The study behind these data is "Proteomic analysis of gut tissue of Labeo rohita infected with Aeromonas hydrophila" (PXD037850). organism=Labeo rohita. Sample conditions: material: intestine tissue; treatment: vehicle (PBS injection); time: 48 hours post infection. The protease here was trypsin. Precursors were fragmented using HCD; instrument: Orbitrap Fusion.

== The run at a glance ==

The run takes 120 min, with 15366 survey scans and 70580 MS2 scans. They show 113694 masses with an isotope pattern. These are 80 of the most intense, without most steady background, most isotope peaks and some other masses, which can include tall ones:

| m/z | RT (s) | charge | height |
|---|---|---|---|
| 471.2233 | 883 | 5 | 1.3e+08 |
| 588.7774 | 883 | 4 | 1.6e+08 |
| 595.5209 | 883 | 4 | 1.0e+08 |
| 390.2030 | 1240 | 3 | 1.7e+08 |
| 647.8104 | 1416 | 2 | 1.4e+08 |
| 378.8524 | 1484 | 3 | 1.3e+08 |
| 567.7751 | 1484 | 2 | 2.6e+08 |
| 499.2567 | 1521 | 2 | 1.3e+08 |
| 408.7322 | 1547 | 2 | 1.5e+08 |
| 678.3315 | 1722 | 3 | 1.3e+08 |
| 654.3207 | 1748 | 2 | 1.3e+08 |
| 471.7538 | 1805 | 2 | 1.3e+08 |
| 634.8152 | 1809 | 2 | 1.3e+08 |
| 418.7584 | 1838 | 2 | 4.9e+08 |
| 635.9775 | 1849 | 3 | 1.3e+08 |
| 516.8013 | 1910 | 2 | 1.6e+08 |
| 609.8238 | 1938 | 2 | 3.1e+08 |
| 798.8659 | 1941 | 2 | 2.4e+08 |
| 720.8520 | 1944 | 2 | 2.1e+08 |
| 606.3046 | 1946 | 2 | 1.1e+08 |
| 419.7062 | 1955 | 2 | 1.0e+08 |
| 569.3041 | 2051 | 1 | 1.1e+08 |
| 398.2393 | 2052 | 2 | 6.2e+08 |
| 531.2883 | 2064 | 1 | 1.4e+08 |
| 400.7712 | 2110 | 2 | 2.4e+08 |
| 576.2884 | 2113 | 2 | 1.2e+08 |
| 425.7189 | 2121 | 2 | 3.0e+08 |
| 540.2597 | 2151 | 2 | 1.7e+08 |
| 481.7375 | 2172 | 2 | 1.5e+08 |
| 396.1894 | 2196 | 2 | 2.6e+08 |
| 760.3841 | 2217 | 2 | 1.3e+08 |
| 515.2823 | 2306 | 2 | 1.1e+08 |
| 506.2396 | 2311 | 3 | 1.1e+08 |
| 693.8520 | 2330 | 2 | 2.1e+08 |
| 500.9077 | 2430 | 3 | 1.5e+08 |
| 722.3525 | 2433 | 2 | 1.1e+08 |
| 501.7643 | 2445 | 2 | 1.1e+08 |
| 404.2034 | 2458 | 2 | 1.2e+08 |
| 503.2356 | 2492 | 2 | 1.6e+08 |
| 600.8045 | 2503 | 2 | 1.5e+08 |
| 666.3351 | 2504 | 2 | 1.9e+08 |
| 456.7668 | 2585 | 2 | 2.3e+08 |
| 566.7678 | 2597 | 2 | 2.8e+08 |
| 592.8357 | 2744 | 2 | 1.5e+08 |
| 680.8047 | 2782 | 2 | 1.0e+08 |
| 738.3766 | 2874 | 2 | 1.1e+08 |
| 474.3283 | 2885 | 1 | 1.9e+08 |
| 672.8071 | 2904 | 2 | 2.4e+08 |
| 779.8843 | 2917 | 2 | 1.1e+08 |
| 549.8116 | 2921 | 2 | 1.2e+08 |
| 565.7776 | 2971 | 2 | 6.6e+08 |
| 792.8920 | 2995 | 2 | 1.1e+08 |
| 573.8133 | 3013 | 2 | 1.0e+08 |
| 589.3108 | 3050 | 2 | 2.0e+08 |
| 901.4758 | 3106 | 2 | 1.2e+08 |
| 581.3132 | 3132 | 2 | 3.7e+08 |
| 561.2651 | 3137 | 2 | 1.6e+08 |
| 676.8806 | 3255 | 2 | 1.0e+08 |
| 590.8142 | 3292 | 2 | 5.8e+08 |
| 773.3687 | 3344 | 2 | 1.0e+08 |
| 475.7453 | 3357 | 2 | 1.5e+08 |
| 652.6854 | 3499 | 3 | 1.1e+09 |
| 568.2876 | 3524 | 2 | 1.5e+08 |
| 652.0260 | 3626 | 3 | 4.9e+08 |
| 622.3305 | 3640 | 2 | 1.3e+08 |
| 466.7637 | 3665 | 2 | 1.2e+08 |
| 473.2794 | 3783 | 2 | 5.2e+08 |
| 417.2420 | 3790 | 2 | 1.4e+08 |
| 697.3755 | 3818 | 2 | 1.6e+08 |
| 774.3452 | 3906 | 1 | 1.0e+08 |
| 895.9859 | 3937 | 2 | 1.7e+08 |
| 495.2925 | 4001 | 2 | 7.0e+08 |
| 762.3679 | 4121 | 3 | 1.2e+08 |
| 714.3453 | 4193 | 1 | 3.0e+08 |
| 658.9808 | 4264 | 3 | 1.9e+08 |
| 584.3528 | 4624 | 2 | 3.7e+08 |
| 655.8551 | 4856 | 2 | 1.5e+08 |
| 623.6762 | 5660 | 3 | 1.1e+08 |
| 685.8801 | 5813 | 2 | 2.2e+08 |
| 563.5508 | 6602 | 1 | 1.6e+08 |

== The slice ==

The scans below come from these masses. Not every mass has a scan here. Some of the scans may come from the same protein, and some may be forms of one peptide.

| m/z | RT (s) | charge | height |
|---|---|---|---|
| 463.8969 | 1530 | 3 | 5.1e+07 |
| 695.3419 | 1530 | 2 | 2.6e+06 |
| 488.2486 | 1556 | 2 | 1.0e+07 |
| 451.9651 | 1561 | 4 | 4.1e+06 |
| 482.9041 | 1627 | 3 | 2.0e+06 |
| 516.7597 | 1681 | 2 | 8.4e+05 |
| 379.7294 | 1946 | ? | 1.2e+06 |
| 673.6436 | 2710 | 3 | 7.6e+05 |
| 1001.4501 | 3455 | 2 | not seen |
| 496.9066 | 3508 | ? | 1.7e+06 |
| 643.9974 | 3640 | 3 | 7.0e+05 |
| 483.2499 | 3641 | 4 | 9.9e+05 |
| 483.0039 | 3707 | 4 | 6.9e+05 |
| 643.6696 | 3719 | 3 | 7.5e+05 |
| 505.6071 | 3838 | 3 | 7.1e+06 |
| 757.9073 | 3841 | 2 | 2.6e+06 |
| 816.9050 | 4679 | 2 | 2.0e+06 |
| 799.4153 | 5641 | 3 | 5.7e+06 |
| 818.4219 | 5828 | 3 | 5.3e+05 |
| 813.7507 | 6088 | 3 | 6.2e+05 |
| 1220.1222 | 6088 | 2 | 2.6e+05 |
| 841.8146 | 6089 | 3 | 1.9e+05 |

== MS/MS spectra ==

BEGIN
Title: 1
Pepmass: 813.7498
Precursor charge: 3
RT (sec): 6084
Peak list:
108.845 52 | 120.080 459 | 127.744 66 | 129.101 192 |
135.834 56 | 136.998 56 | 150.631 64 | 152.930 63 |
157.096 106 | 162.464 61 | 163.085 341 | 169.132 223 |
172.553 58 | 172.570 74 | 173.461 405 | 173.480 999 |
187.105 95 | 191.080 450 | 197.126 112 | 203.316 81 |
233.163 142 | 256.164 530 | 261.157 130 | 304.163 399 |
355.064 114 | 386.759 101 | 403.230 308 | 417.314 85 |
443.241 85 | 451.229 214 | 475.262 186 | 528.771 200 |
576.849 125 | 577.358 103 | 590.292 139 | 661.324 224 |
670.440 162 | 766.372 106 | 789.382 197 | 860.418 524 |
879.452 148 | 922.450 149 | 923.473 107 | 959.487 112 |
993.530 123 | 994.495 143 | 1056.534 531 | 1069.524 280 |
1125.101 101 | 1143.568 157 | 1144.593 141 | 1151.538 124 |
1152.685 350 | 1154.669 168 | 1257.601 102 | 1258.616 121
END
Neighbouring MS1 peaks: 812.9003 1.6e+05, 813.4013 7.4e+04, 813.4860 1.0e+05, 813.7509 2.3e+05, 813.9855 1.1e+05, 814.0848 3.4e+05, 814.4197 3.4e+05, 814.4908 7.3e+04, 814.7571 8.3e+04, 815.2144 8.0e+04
Proposed peptide: [Carbamyl]-FLFLDKDFINSPVAQADWAAK, 0.90
Source protein: Myosin-11-like isoform X1 (ROHU_015601, A0A498NNZ3)
What each peak is:
ion	m/z
imm(F)	120.080
y1-H2O	129.101
a1	163.085
int(PV-CO)	169.132
b1	191.080
int(PV)	197.126
int(LF-CO)	233.163
int(LF)	261.157
b2	304.163
b3	451.229
y4	475.262
y10++	528.771
y5	590.292
y6	661.324
y7	789.382
y8	860.418
b7	922.450
y9	959.487
y10	1056.534
b8	1069.524
y11	1143.568
y12	1257.601

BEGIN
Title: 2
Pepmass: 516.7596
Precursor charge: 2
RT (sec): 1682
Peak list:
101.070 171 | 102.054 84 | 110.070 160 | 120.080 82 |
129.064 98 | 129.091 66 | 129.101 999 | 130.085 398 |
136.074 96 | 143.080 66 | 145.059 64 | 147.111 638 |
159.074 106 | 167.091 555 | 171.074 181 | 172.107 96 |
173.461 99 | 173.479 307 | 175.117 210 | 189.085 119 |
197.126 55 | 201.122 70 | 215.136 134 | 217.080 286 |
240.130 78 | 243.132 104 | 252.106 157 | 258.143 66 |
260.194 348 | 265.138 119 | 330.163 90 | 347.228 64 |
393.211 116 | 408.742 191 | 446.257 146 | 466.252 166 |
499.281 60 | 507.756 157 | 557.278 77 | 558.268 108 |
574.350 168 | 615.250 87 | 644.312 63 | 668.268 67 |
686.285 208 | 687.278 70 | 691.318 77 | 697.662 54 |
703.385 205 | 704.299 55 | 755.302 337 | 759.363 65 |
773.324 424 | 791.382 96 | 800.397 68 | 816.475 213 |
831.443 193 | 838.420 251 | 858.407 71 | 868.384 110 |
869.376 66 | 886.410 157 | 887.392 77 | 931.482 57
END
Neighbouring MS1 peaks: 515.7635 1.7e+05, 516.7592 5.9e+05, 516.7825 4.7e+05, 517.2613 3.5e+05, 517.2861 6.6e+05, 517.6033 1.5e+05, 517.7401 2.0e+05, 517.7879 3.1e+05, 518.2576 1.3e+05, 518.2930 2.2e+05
Proposed peptide: H[Carbamidomethyl]GFESASIK, 0.60; else [Carbamidomethyl]-HGFESASIK, 0.30
Source protein: Myosin-11-like isoform X1 (ROHU_015601, A0A498NNZ3)
What each peak is, taking the likeliest candidate:
ion	m/z
imm(E)	102.054
imm(H)	110.070
imm(F)	120.080
y1-H2O	129.101
y1-NH3	130.085
y1	147.111
int(SA)	159.074
a1	167.091
int(ES-CO)	189.085
y4-NH3++	201.122
int(ES)	217.080
b2	252.106
y2	260.194
y3	347.228
precursor-H2O++	507.756
b5	615.250
b6-H2O	668.268
b6	686.285
b7-H2O	755.302
b7	773.324
y8	838.420
a8	858.407
b8-H2O	868.384
b8	886.410

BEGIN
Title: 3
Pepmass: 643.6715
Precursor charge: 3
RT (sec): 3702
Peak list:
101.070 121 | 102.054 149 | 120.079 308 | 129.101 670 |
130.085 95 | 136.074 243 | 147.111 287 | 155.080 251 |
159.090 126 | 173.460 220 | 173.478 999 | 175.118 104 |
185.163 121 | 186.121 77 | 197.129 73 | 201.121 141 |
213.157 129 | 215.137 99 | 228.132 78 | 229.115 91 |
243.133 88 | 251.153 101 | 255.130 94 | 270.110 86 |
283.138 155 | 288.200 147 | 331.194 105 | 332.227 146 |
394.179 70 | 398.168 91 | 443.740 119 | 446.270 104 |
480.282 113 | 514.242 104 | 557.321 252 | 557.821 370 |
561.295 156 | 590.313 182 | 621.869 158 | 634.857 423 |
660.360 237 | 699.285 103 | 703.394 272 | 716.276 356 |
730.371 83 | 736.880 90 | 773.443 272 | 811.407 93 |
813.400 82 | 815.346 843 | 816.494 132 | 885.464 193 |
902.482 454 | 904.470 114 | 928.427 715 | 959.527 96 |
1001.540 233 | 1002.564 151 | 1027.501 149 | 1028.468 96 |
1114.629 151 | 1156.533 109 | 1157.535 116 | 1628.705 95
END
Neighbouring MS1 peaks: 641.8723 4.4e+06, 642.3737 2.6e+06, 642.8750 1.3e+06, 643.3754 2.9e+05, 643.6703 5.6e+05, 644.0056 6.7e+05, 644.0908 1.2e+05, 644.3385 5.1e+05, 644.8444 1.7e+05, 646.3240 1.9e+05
Proposed peptide: EERGDEVLVELVDNGKK, 0.99
Source protein: Myosin-11-like isoform X1 (ROHU_015601, A0A498NNZ3)
What each peak is:
ion	m/z
a1	102.054
y1-H2O	129.101
y1-NH3	130.085
y1	147.111
y3	332.227
b3-NH3	398.168
y4	446.270
y10++	557.821
y5	561.295
y6	660.360
b6	716.276
y7	773.443
b7	815.346
y8-NH3	885.464
y8	902.482
b8	928.427
y9	1001.540
b9	1027.501
y10	1114.629
b10	1156.533
b10 isotope	1157.535

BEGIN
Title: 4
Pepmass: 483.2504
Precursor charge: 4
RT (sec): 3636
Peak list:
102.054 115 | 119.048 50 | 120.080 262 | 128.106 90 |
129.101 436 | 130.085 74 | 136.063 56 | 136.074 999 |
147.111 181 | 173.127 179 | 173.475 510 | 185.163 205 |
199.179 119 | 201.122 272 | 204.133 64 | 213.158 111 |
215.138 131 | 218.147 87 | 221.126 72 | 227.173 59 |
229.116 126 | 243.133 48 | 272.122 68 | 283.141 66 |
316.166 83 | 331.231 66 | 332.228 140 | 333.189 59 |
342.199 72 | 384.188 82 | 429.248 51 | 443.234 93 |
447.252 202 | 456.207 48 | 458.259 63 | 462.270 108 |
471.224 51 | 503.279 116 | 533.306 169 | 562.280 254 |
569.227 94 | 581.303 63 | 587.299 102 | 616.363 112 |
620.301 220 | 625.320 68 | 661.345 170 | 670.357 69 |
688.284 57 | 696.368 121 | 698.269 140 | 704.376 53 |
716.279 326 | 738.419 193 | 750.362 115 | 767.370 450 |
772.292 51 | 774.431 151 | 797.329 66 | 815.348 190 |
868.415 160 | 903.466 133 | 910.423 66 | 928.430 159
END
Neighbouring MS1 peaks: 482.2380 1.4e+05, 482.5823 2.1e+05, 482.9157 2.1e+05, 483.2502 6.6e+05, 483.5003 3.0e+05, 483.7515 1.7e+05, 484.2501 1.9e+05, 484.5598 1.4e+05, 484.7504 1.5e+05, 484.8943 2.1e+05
Compared with scan 3, the neutral mass is about 0.98 Da heavier. The peaks in common include scan 3's b6, b7, b8, y1 and y3. Moved by the same mass: that scan's y4 to 447.252, y5 to 562.280, y6 to 661.345, y7 to 774.431, y8 to 903.466.
Proposed peptide: EERGDEVLVELVDN[Deamidated]GKK, 0.99
Source protein: Myosin-11-like isoform X1 (ROHU_015601, A0A498NNZ3)
What each peak is:
ion	m/z
a1	102.054
y1-H2O	129.101
y1-NH3	130.085
y1	147.111
y3	332.228
int(EVL)	342.199
y8-H2O++	443.234
y4	447.252
b8-NH3++	456.207
y5	562.280
b5-H2O	569.227
y6	661.345
a6	688.284
b6-H2O	698.269
b6	716.279
y7	774.431
b7-H2O	797.329
b7	815.348
y8	903.466
b8-H2O	910.423
b8	928.430

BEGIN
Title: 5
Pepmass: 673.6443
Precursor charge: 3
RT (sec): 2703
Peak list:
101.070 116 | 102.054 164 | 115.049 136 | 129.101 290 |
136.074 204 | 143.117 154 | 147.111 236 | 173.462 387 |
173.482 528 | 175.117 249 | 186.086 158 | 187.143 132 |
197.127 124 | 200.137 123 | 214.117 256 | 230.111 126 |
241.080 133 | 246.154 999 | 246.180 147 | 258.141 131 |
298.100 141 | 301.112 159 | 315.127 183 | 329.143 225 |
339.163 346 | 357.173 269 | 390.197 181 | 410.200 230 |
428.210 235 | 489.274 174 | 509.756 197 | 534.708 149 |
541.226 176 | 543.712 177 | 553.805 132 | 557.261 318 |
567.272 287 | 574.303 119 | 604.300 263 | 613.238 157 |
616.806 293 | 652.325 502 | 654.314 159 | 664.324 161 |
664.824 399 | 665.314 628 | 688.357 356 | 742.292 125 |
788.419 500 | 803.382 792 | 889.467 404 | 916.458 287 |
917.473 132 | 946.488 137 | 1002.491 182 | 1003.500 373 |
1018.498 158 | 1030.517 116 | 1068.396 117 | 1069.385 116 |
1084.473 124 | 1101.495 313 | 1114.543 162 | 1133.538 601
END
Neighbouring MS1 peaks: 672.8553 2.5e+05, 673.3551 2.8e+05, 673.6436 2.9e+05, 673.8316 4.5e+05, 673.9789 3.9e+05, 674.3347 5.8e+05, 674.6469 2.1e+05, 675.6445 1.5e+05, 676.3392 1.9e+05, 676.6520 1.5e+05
Proposed peptide: QEEKDEETNIDNALNEK, 0.90
Source protein: Monocarboxylate transporter 1 (H4Q32_007266, A0ABQ8MFH5)
What each peak is:
ion	m/z
a1	101.070
imm(E)	102.054
y1-H2O	129.101
y1	147.111
a2	230.111
b2-NH3	241.080
y2-H2O	258.141
y3	390.197
b9-NH3++	543.712
b5-NH3	613.238
y6	688.357
b6-NH3	742.292
y7	803.382
y8	916.458
y9	1030.517
y10-NH3	1114.543

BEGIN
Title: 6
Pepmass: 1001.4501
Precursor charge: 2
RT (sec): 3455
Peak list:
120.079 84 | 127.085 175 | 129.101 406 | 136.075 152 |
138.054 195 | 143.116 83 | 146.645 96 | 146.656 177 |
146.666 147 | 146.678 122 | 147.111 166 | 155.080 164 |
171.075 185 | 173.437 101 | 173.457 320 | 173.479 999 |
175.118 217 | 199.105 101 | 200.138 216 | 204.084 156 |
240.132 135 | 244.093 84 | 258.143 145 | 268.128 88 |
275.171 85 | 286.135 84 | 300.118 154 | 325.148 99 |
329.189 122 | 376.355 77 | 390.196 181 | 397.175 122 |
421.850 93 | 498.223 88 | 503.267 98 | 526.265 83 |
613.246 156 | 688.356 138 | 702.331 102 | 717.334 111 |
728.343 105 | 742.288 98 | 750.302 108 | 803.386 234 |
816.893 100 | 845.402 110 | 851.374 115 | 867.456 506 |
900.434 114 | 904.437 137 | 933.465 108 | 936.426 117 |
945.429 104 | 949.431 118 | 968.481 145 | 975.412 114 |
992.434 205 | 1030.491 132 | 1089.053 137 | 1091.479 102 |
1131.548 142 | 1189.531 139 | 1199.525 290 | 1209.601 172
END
Relative to scan 5, this peptide measures about 17.03 Da lighter. Recurring here: that scan's y1, y3, y6 and y7.
Proposed peptide: [Gln->pyro-Glu]-QEEKDEETNIDNALNEK, 0.99
Source protein: Monocarboxylate transporter 1 (H4Q32_007266, A0ABQ8MFH5)
What each peak is:
ion	m/z
y1-H2O	129.101
y1	147.111
y2-H2O	258.143
y3	390.196
b4	498.223
b5	613.246
y6	688.356
b6	742.288
b13++	750.302
y7	803.386
y14++	816.893
precursor-H2O++	992.434
y10	1131.548
b10	1199.525

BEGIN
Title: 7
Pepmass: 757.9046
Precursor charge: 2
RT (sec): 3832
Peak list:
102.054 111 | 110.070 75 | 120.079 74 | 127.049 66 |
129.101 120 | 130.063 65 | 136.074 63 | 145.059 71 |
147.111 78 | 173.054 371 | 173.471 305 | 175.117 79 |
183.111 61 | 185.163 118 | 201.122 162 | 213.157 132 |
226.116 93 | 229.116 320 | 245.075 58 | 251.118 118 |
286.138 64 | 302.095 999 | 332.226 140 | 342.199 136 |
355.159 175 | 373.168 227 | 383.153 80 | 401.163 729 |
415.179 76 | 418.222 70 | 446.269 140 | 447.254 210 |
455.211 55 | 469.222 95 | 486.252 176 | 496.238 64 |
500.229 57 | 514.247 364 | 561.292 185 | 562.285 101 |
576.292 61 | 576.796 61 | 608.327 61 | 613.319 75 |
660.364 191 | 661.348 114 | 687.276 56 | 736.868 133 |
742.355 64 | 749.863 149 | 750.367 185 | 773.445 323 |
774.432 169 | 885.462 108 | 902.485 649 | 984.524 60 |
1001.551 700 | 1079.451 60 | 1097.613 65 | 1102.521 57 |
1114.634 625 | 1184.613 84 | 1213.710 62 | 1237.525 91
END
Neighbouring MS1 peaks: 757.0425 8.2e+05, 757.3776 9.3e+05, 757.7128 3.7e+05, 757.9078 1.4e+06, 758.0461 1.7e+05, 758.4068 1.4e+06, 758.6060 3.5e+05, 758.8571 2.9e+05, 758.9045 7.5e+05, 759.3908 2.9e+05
Compared with scan 3, the neutral mass is about 414.20 Da lighter. The peaks in common include scan 3's y3, y4, y5, y6, y7, y8, y9 and y10.
Proposed peptide: GDEVLVELVDNGKK, 0.99
Source protein: Myosin-11-like isoform X1 (ROHU_015601, A0A498NNZ3)
What each peak is:
ion	m/z
imm(E)	102.054
y1-H2O	129.101
a2	145.059
y1	147.111
b2	173.054
int(VL-CO)	185.163
int(EV-CO)	201.122
int(VL)	213.157
int(EV)	229.116
int(DE)	245.075
b3	302.095
y3	332.226
int(EVL)	342.199
a4	373.168
b4-H2O	383.153
b4	401.163
y4	446.269
a5	486.252
b5-H2O	496.238
b5	514.247
y5	561.292
b6	613.319
y6	660.364
b7	742.355
y7	773.445
y8-NH3	885.462
y8	902.485
y9-NH3	984.524
y9	1001.551
y10-NH3	1097.613
y10	1114.634
y11	1213.710

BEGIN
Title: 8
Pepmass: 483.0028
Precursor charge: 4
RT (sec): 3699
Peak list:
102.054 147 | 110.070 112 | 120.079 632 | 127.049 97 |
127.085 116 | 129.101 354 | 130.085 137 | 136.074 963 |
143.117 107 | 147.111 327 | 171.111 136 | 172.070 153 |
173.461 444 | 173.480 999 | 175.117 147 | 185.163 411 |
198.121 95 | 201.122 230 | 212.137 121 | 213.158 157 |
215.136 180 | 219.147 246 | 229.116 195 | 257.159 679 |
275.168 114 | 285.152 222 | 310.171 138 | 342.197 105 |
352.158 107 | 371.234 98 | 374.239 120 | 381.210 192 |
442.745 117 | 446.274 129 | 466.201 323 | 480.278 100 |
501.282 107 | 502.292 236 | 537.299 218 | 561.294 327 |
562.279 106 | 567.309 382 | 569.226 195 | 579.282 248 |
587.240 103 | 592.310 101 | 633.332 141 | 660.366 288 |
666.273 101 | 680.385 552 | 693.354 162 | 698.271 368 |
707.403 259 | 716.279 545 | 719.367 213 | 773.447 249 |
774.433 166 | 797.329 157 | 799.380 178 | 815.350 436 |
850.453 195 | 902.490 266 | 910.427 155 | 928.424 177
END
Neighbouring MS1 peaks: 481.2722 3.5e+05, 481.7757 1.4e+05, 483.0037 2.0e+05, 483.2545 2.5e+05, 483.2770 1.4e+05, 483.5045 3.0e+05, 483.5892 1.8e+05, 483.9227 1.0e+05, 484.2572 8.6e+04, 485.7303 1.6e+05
The same neutral mass as scan 3, in a different charge state and at about the same time. Shared peaks include scan 3's b7, b8, y1, y4, y5, y6, y7 and y8.
Proposed peptide: EERGDEVLVELVDNGKK, 0.99
Source protein: Myosin-11-like isoform X1 (ROHU_015601, A0A498NNZ3)
What each peak is:
ion	m/z
a1	102.054
y1-H2O	129.101
y1-NH3	130.085
y1	147.111
int(EVL)	342.197
y8-H2O++	442.745
y4	446.274
y9++	501.282
y5	561.294
b5-H2O	569.226
b5	587.240
y6	660.366
b6-H2O	698.271
b6	716.279
y7	773.447
b7-H2O	797.329
b14++	799.380
b7	815.350
y8	902.490
b8-H2O	910.427
b8	928.424

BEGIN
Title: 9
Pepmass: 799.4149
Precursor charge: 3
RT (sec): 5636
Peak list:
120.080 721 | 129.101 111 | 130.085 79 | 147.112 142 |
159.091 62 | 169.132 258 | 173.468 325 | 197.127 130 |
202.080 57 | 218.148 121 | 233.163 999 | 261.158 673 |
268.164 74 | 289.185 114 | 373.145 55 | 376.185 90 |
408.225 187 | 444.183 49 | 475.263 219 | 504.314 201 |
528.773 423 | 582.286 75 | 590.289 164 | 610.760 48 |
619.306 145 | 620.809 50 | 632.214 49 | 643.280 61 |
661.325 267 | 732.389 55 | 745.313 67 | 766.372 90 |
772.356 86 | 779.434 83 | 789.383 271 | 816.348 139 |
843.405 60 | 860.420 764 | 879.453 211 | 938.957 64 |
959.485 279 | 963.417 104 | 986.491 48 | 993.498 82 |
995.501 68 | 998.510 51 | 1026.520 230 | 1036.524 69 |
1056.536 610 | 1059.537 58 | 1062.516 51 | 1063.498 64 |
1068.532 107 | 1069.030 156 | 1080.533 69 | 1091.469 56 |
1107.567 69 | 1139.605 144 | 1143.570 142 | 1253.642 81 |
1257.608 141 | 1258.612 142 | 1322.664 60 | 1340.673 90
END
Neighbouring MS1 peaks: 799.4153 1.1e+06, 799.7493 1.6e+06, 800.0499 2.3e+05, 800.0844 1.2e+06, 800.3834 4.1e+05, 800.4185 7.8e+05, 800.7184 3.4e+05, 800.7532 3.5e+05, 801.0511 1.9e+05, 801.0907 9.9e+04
Compared with scan 1, this peptide measures about 43.00 Da lighter. Shared peaks include that scan's y6, y7, y8, y9, y10, y10++, y11 and y12. Shifted by that mass: scan 1's b2 to 261.158, b3 to 408.225, b7 to 879.453, b8 to 1026.520.
Proposed peptide: FLFLDKDFINSPVAQADWAAK, 0.99
Source protein: Myosin-11-like isoform X1 (ROHU_015601, A0A498NNZ3)
What each peak is:
ion	m/z
imm(F)	120.080
y1-H2O	129.101
y1-NH3	130.085
y1	147.112
imm(W)	159.091
int(PV-CO)	169.132
int(PV)	197.127
int(NS)	202.080
y2	218.148
a2	233.163
b2	261.158
int(PVA)	268.164
y3	289.185
int(ADW)	373.145
int(FLD)	376.185
b3	408.225
int(ADWA)	444.183
y4	475.263
y10++	528.773
int(PVAQAD)	582.286
y5	590.289
y6	661.325
y7-NH3	772.356
y7	789.383
y8	860.420
b7	879.453
y9	959.485
y18-NH3++	986.491
b8	1026.520
y10	1056.536
y19++	1068.532
y19++ isotope	1069.030
b9	1139.605
y11	1143.570
b10	1253.642
y12	1257.608
y12 isotope	1258.612
b11-H2O	1322.664
b11	1340.673
Probable co-eluting peptide: DSEHYLAFQEAAEQFQPFIK/3 at m/z 800.05, with y4 504.314, b6 745.313, y6 779.434, b7 816.348, b8 963.417, b9 1091.469, y9 1107.567

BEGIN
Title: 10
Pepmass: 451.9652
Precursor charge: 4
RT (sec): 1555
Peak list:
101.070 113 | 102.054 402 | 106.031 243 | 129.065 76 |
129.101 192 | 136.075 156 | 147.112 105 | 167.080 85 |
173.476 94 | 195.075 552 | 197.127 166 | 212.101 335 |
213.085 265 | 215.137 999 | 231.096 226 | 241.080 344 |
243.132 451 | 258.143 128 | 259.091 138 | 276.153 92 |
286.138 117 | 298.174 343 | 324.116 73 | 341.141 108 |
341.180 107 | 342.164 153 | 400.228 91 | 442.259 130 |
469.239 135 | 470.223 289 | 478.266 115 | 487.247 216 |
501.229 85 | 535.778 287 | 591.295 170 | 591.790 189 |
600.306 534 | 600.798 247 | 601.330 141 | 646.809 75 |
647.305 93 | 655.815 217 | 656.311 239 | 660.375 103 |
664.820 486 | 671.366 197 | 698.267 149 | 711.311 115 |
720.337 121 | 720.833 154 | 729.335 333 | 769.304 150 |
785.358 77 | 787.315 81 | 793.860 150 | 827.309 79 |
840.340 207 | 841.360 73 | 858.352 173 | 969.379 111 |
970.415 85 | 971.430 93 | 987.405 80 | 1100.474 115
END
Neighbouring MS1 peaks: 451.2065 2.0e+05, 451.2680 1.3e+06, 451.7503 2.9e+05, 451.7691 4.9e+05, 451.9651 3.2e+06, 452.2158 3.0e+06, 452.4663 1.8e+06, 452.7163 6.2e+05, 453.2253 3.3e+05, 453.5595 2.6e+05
Proposed peptide: none found

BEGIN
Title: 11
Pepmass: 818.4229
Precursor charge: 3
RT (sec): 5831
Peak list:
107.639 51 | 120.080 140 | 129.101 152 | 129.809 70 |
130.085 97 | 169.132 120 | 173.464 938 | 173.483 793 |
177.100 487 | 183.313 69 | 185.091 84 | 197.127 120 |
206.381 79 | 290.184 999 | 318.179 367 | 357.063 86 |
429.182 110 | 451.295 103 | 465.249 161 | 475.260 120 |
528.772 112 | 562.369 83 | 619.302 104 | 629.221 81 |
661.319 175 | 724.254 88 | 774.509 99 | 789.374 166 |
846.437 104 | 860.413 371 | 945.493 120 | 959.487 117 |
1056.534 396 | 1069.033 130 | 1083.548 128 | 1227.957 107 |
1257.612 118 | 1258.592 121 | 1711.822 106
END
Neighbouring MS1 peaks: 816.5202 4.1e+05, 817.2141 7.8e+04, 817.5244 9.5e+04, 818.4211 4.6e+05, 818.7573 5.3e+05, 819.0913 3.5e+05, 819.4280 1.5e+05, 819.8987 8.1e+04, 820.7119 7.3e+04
Relative to scan 9, the neutral mass is about 57.02 Da heavier. Recurring here: that scan's y4, y6, y7, y8, y9, y10, y10++ and y12. Moved by the same mass: scan 9's b2 to 318.179, b3 to 465.249, b8 to 1083.548.
Proposed peptide: [Carbamidomethyl]-FLFLDKDFINSPVAQADWAAK, 0.70
Source protein: Myosin-11-like isoform X1 (ROHU_015601, A0A498NNZ3), if the peptide is right
What each peak is:
ion	m/z
imm(F)	120.080
y1-H2O	129.101
y1-NH3	130.085
int(PV-CO)	169.132
a1	177.100
int(SP)	185.091
int(PV)	197.127
a2	290.184
b2	318.179
b3	465.249
y4	475.260
y10++	528.772
y6	661.319
y7	789.374
y8	860.413
y9	959.487
y10	1056.534
b8	1083.548
y12	1257.612

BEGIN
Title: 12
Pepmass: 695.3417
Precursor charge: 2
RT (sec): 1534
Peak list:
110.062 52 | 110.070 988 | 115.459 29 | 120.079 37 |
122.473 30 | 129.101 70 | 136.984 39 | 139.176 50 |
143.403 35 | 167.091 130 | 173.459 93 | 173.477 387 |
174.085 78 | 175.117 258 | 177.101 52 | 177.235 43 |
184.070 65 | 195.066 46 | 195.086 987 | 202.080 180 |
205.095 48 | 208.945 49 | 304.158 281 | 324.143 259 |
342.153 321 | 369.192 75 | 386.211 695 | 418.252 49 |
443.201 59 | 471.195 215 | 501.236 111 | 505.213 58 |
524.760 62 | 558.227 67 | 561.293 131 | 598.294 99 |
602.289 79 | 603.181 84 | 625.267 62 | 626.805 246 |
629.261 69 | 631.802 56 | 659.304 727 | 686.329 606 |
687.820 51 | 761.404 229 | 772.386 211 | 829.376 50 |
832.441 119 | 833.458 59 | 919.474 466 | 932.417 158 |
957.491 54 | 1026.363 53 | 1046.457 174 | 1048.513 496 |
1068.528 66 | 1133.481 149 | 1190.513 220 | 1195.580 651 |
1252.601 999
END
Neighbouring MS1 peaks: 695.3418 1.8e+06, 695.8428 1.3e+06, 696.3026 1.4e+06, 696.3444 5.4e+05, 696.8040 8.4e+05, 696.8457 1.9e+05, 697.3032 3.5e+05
Proposed peptide: HGFESASIKEER, 0.99
Source protein: Myosin-11-like isoform X1 (ROHU_015601, A0A498NNZ3)
What each peak is:
ion	m/z
imm(H)	110.070
imm(F)	120.079
a2	167.091
y1	175.117
int(GF-CO)	177.101
b2	195.086
int(GF)	205.095
y2	304.158
b3-H2O	324.143
b3	342.153
a4	443.201
b4	471.195
y9++	524.760
b5	558.227
y4	561.293
y10++	598.294
y11++	626.805
b6	629.261
precursor-H2O++	686.329
y6	761.404
b8	829.376
y7	832.441
y8	919.474
y9	1048.513
y10	1195.580
y11	1252.601
Probable co-eluting peptide: NSGSNC[Carbamidomethyl]IGTDPNR/2 at m/z 696.30, with b2 202.080, y3 386.211, y4 501.236, y6 659.304, y7 772.386, y8 932.417, y9 1046.457, y10 1133.481, y11 1190.513

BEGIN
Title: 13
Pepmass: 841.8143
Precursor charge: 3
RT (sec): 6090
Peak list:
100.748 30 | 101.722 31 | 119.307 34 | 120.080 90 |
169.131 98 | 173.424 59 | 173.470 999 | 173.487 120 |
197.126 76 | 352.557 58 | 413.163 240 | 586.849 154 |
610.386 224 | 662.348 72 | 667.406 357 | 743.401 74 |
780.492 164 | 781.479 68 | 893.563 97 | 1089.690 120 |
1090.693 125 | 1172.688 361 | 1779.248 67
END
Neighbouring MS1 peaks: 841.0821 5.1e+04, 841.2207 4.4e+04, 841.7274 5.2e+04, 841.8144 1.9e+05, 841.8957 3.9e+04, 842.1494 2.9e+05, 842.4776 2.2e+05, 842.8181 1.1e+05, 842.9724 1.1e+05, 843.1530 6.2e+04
Proposed peptide: FSSAVGLVTIVEC[Carbamidomethyl]APVLLGPPVLGK, 0.60
Source protein: Monocarboxylate transporter 1 (H4Q32_007266, A0ABQ8MFH5), if the peptide is right
What each peak is:
ion	m/z
imm(F)	120.080
y6	610.386
b7	662.348
y7	667.406
b8-H2O	743.401
y8	780.492
y11	1089.690
y11 isotope	1090.693

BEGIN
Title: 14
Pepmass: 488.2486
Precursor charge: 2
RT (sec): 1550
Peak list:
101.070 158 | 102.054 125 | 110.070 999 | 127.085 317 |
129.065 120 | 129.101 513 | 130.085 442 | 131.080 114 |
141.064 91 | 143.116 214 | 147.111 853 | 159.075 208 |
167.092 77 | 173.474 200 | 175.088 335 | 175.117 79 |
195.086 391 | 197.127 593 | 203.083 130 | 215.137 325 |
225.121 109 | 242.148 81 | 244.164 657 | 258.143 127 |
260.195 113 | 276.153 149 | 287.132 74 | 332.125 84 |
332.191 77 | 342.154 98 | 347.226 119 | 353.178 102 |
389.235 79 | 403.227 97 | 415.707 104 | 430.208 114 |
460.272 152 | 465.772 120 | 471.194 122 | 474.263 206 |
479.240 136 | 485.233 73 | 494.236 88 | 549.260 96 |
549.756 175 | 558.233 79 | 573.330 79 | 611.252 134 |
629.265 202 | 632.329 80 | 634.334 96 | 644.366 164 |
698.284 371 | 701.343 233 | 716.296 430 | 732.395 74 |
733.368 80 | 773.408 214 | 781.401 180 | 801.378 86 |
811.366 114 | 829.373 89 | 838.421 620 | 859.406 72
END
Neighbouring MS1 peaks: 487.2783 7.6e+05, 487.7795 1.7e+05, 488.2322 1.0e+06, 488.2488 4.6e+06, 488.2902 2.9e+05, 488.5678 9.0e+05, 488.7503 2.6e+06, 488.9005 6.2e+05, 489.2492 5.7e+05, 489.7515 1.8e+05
Against scan 12, this peptide measures about 414.19 Da lighter. Shared peaks include scan 12's b2, b3, b4, b6 and b8. Moved by the same mass: that scan's y4 to 147.111 (y1 here), y6 to 347.226 (y3 here), y9 to 634.334 (y6 here), y10 to 781.401 (y7 here), y11 to 838.421 (y8 here).
Proposed peptide: HGFESASIK, 0.99
Source protein: Myosin-11-like isoform X1 (ROHU_015601, A0A498NNZ3)
What each peak is:
ion	m/z
imm(E)	102.054
imm(H)	110.070
y1-H2O	129.101
y1-NH3	130.085
int(SA-CO)	131.080
int(SA-H2O)	141.064
y1	147.111
int(SA)	159.075
a2	167.092
b2	195.086
y2	260.195
b3	342.154
y3	347.226
b4	471.194
precursor-H2O++	479.240
b6-H2O	611.252
b6	629.265
y6	634.334
b7-H2O	698.284
b7	716.296
y7	781.401
a8	801.378
b8-H2O	811.366
b8	829.373
y8	838.421

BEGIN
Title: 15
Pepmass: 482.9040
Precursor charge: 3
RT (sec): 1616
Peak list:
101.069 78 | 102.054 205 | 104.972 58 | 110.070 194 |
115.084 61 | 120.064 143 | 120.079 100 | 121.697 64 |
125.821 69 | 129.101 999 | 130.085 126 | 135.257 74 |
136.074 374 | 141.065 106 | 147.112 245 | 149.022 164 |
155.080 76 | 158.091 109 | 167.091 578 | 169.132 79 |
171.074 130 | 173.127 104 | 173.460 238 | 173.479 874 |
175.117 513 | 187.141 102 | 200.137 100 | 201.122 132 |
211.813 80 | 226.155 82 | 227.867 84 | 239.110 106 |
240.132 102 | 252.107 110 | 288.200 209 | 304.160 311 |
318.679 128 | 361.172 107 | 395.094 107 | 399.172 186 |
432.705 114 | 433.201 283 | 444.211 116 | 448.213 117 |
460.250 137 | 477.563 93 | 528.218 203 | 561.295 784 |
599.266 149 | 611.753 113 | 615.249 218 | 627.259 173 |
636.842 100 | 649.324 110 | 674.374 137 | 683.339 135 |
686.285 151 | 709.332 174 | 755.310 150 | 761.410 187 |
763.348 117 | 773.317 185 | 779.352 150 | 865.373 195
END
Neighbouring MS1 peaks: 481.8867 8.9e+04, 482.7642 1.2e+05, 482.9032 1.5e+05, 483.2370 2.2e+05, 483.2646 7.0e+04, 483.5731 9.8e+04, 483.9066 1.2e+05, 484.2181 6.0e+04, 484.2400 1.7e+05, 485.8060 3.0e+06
Proposed peptide: [Carbamidomethyl]-HGFESASIKEER, 0.45; else H[Carbamidomethyl]GFESASIKEER, 0.25
Source protein: Myosin-11-like isoform X1 (ROHU_015601, A0A498NNZ3), if the peptide is right
What each peak is, taking the likeliest candidate:
ion	m/z
imm(E)	102.054
imm(H)	110.070
imm(F)	120.079
y1-NH3	158.091
a1	167.091
y1	175.117
b2	252.107
y2	304.160
b3	399.172
y3	433.201
b4	528.218
y4	561.295
b5	615.249
y5	674.374
b6	686.285
b7-H2O	755.310
y6	761.410
b7	773.317

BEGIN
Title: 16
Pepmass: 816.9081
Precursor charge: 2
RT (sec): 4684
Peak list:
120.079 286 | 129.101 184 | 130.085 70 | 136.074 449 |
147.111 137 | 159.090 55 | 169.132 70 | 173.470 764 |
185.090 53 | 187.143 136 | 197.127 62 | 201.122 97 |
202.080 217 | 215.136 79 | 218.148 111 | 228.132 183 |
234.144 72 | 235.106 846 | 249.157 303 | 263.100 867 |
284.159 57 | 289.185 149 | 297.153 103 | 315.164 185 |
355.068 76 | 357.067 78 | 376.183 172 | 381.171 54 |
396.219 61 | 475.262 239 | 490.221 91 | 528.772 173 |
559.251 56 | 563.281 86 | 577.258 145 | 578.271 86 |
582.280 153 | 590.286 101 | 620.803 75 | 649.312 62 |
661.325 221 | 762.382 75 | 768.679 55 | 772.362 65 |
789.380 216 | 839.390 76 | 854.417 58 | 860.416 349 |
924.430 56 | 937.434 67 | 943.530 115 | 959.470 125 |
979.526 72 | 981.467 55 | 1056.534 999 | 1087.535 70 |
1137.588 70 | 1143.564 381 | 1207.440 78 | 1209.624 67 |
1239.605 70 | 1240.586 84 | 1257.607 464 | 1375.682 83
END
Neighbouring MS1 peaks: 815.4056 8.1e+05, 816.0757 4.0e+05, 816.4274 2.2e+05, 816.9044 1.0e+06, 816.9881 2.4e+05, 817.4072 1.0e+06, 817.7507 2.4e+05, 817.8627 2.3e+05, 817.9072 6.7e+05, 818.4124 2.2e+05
Relative to scan 9, the neutral mass is about 763.42 Da lighter. Shared peaks include that scan's y5, y6, y7, y8, y10, y10++, y11 and y12. Moved by the same mass: that scan's b8 to 263.100 (b2 here), b9 to 376.183 (b3 here), b10 to 490.221 (b4 here), b11 to 577.258 (b5 here).
Proposed peptide: DFINSPVAQADWAAK, 0.99
Source protein: Myosin-11-like isoform X1 (ROHU_015601, A0A498NNZ3)
What each peak is:
ion	m/z
imm(F)	120.079
y1-H2O	129.101
y1-NH3	130.085
y1	147.111
imm(W)	159.090
int(PV-CO)	169.132
int(SP)	185.090
int(PV)	197.127
y2-NH3	201.122
int(NS)	202.080
y2	218.148
int(IN)	228.132
a2	235.106
b2	263.100
int(SPV)	284.159
y3	289.185
int(INS-H2O)	297.153
int(INS)	315.164
b3	376.183
int(PVAQ)	396.219
y4	475.262
b4	490.221
y10++	528.772
b5-H2O	559.251
y11-H2O++	563.281
b5	577.258
int(PVAQAD)	582.280
y5	590.286
y6	661.325
y7	789.380
y8	860.416
y10	1056.534
y11	1143.564
y12-H2O	1239.605
y12-NH3	1240.586
y12	1257.607

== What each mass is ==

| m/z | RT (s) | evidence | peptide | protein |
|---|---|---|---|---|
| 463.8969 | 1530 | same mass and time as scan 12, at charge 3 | HGFESASIKEER | Myosin-11-like isoform X1 (A0A498NNZ3) |
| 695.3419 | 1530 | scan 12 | HGFESASIKEER | Myosin-11-like isoform X1 (A0A498NNZ3) |
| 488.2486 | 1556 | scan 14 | HGFESASIK | Myosin-11-like isoform X1 (A0A498NNZ3) |
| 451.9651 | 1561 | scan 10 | unassigned | - |
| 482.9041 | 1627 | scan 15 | [Carbamidomethyl]-HGFESASIKEER (only a guess) | Myosin-11-like isoform X1 (A0A498NNZ3), if the peptide is right |
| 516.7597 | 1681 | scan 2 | H[Carbamidomethyl]GFESASIK (site uncertain) | Myosin-11-like isoform X1 (A0A498NNZ3) |
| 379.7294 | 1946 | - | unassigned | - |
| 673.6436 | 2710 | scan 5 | QEEKDEETNIDNALNEK | Monocarboxylate transporter 1 (A0ABQ8MFH5) |
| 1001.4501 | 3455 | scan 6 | [Gln->pyro-Glu]-QEEKDEETNIDNALNEK | Monocarboxylate transporter 1 (A0ABQ8MFH5) |
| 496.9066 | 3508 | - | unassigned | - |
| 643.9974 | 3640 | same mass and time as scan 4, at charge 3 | EERGDEVLVELVDN[Deamidated]GKK | Myosin-11-like isoform X1 (A0A498NNZ3) |
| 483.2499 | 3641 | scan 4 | EERGDEVLVELVDN[Deamidated]GKK | Myosin-11-like isoform X1 (A0A498NNZ3) |
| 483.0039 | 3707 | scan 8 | EERGDEVLVELVDNGKK | Myosin-11-like isoform X1 (A0A498NNZ3) |
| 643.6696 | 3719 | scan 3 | EERGDEVLVELVDNGKK | Myosin-11-like isoform X1 (A0A498NNZ3) |
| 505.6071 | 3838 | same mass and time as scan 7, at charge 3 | GDEVLVELVDNGKK | Myosin-11-like isoform X1 (A0A498NNZ3) |
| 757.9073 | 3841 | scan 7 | GDEVLVELVDNGKK | Myosin-11-like isoform X1 (A0A498NNZ3) |
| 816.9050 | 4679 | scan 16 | DFINSPVAQADWAAK | Myosin-11-like isoform X1 (A0A498NNZ3) |
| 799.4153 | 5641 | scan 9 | FLFLDKDFINSPVAQADWAAK | Myosin-11-like isoform X1 (A0A498NNZ3) |
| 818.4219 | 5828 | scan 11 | [Carbamidomethyl]-FLFLDKDFINSPVAQADWAAK (uncertain) | Myosin-11-like isoform X1 (A0A498NNZ3), if the peptide is right |
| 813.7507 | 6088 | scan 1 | [Carbamyl]-FLFLDKDFINSPVAQADWAAK | Myosin-11-like isoform X1 (A0A498NNZ3) |
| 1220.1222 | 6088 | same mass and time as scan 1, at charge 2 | [Carbamyl]-FLFLDKDFINSPVAQADWAAK | Myosin-11-like isoform X1 (A0A498NNZ3) |
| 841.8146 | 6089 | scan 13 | FSSAVGLVTIVEC[Carbamidomethyl]APVLLGPPVLGK (uncertain) | Monocarboxylate transporter 1 (A0ABQ8MFH5), if the peptide is right |

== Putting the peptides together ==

- Scans 1, 2, 3, 4, 7, 8, 9, 12, 14 and 16: 6 peptides of Myosin-11-like isoform X1 (ROHU_015601, A0A498NNZ3). These scans cover residues 12-32 and 42-67 of its 1816 residues. Scans 11 and 15 may belong here too.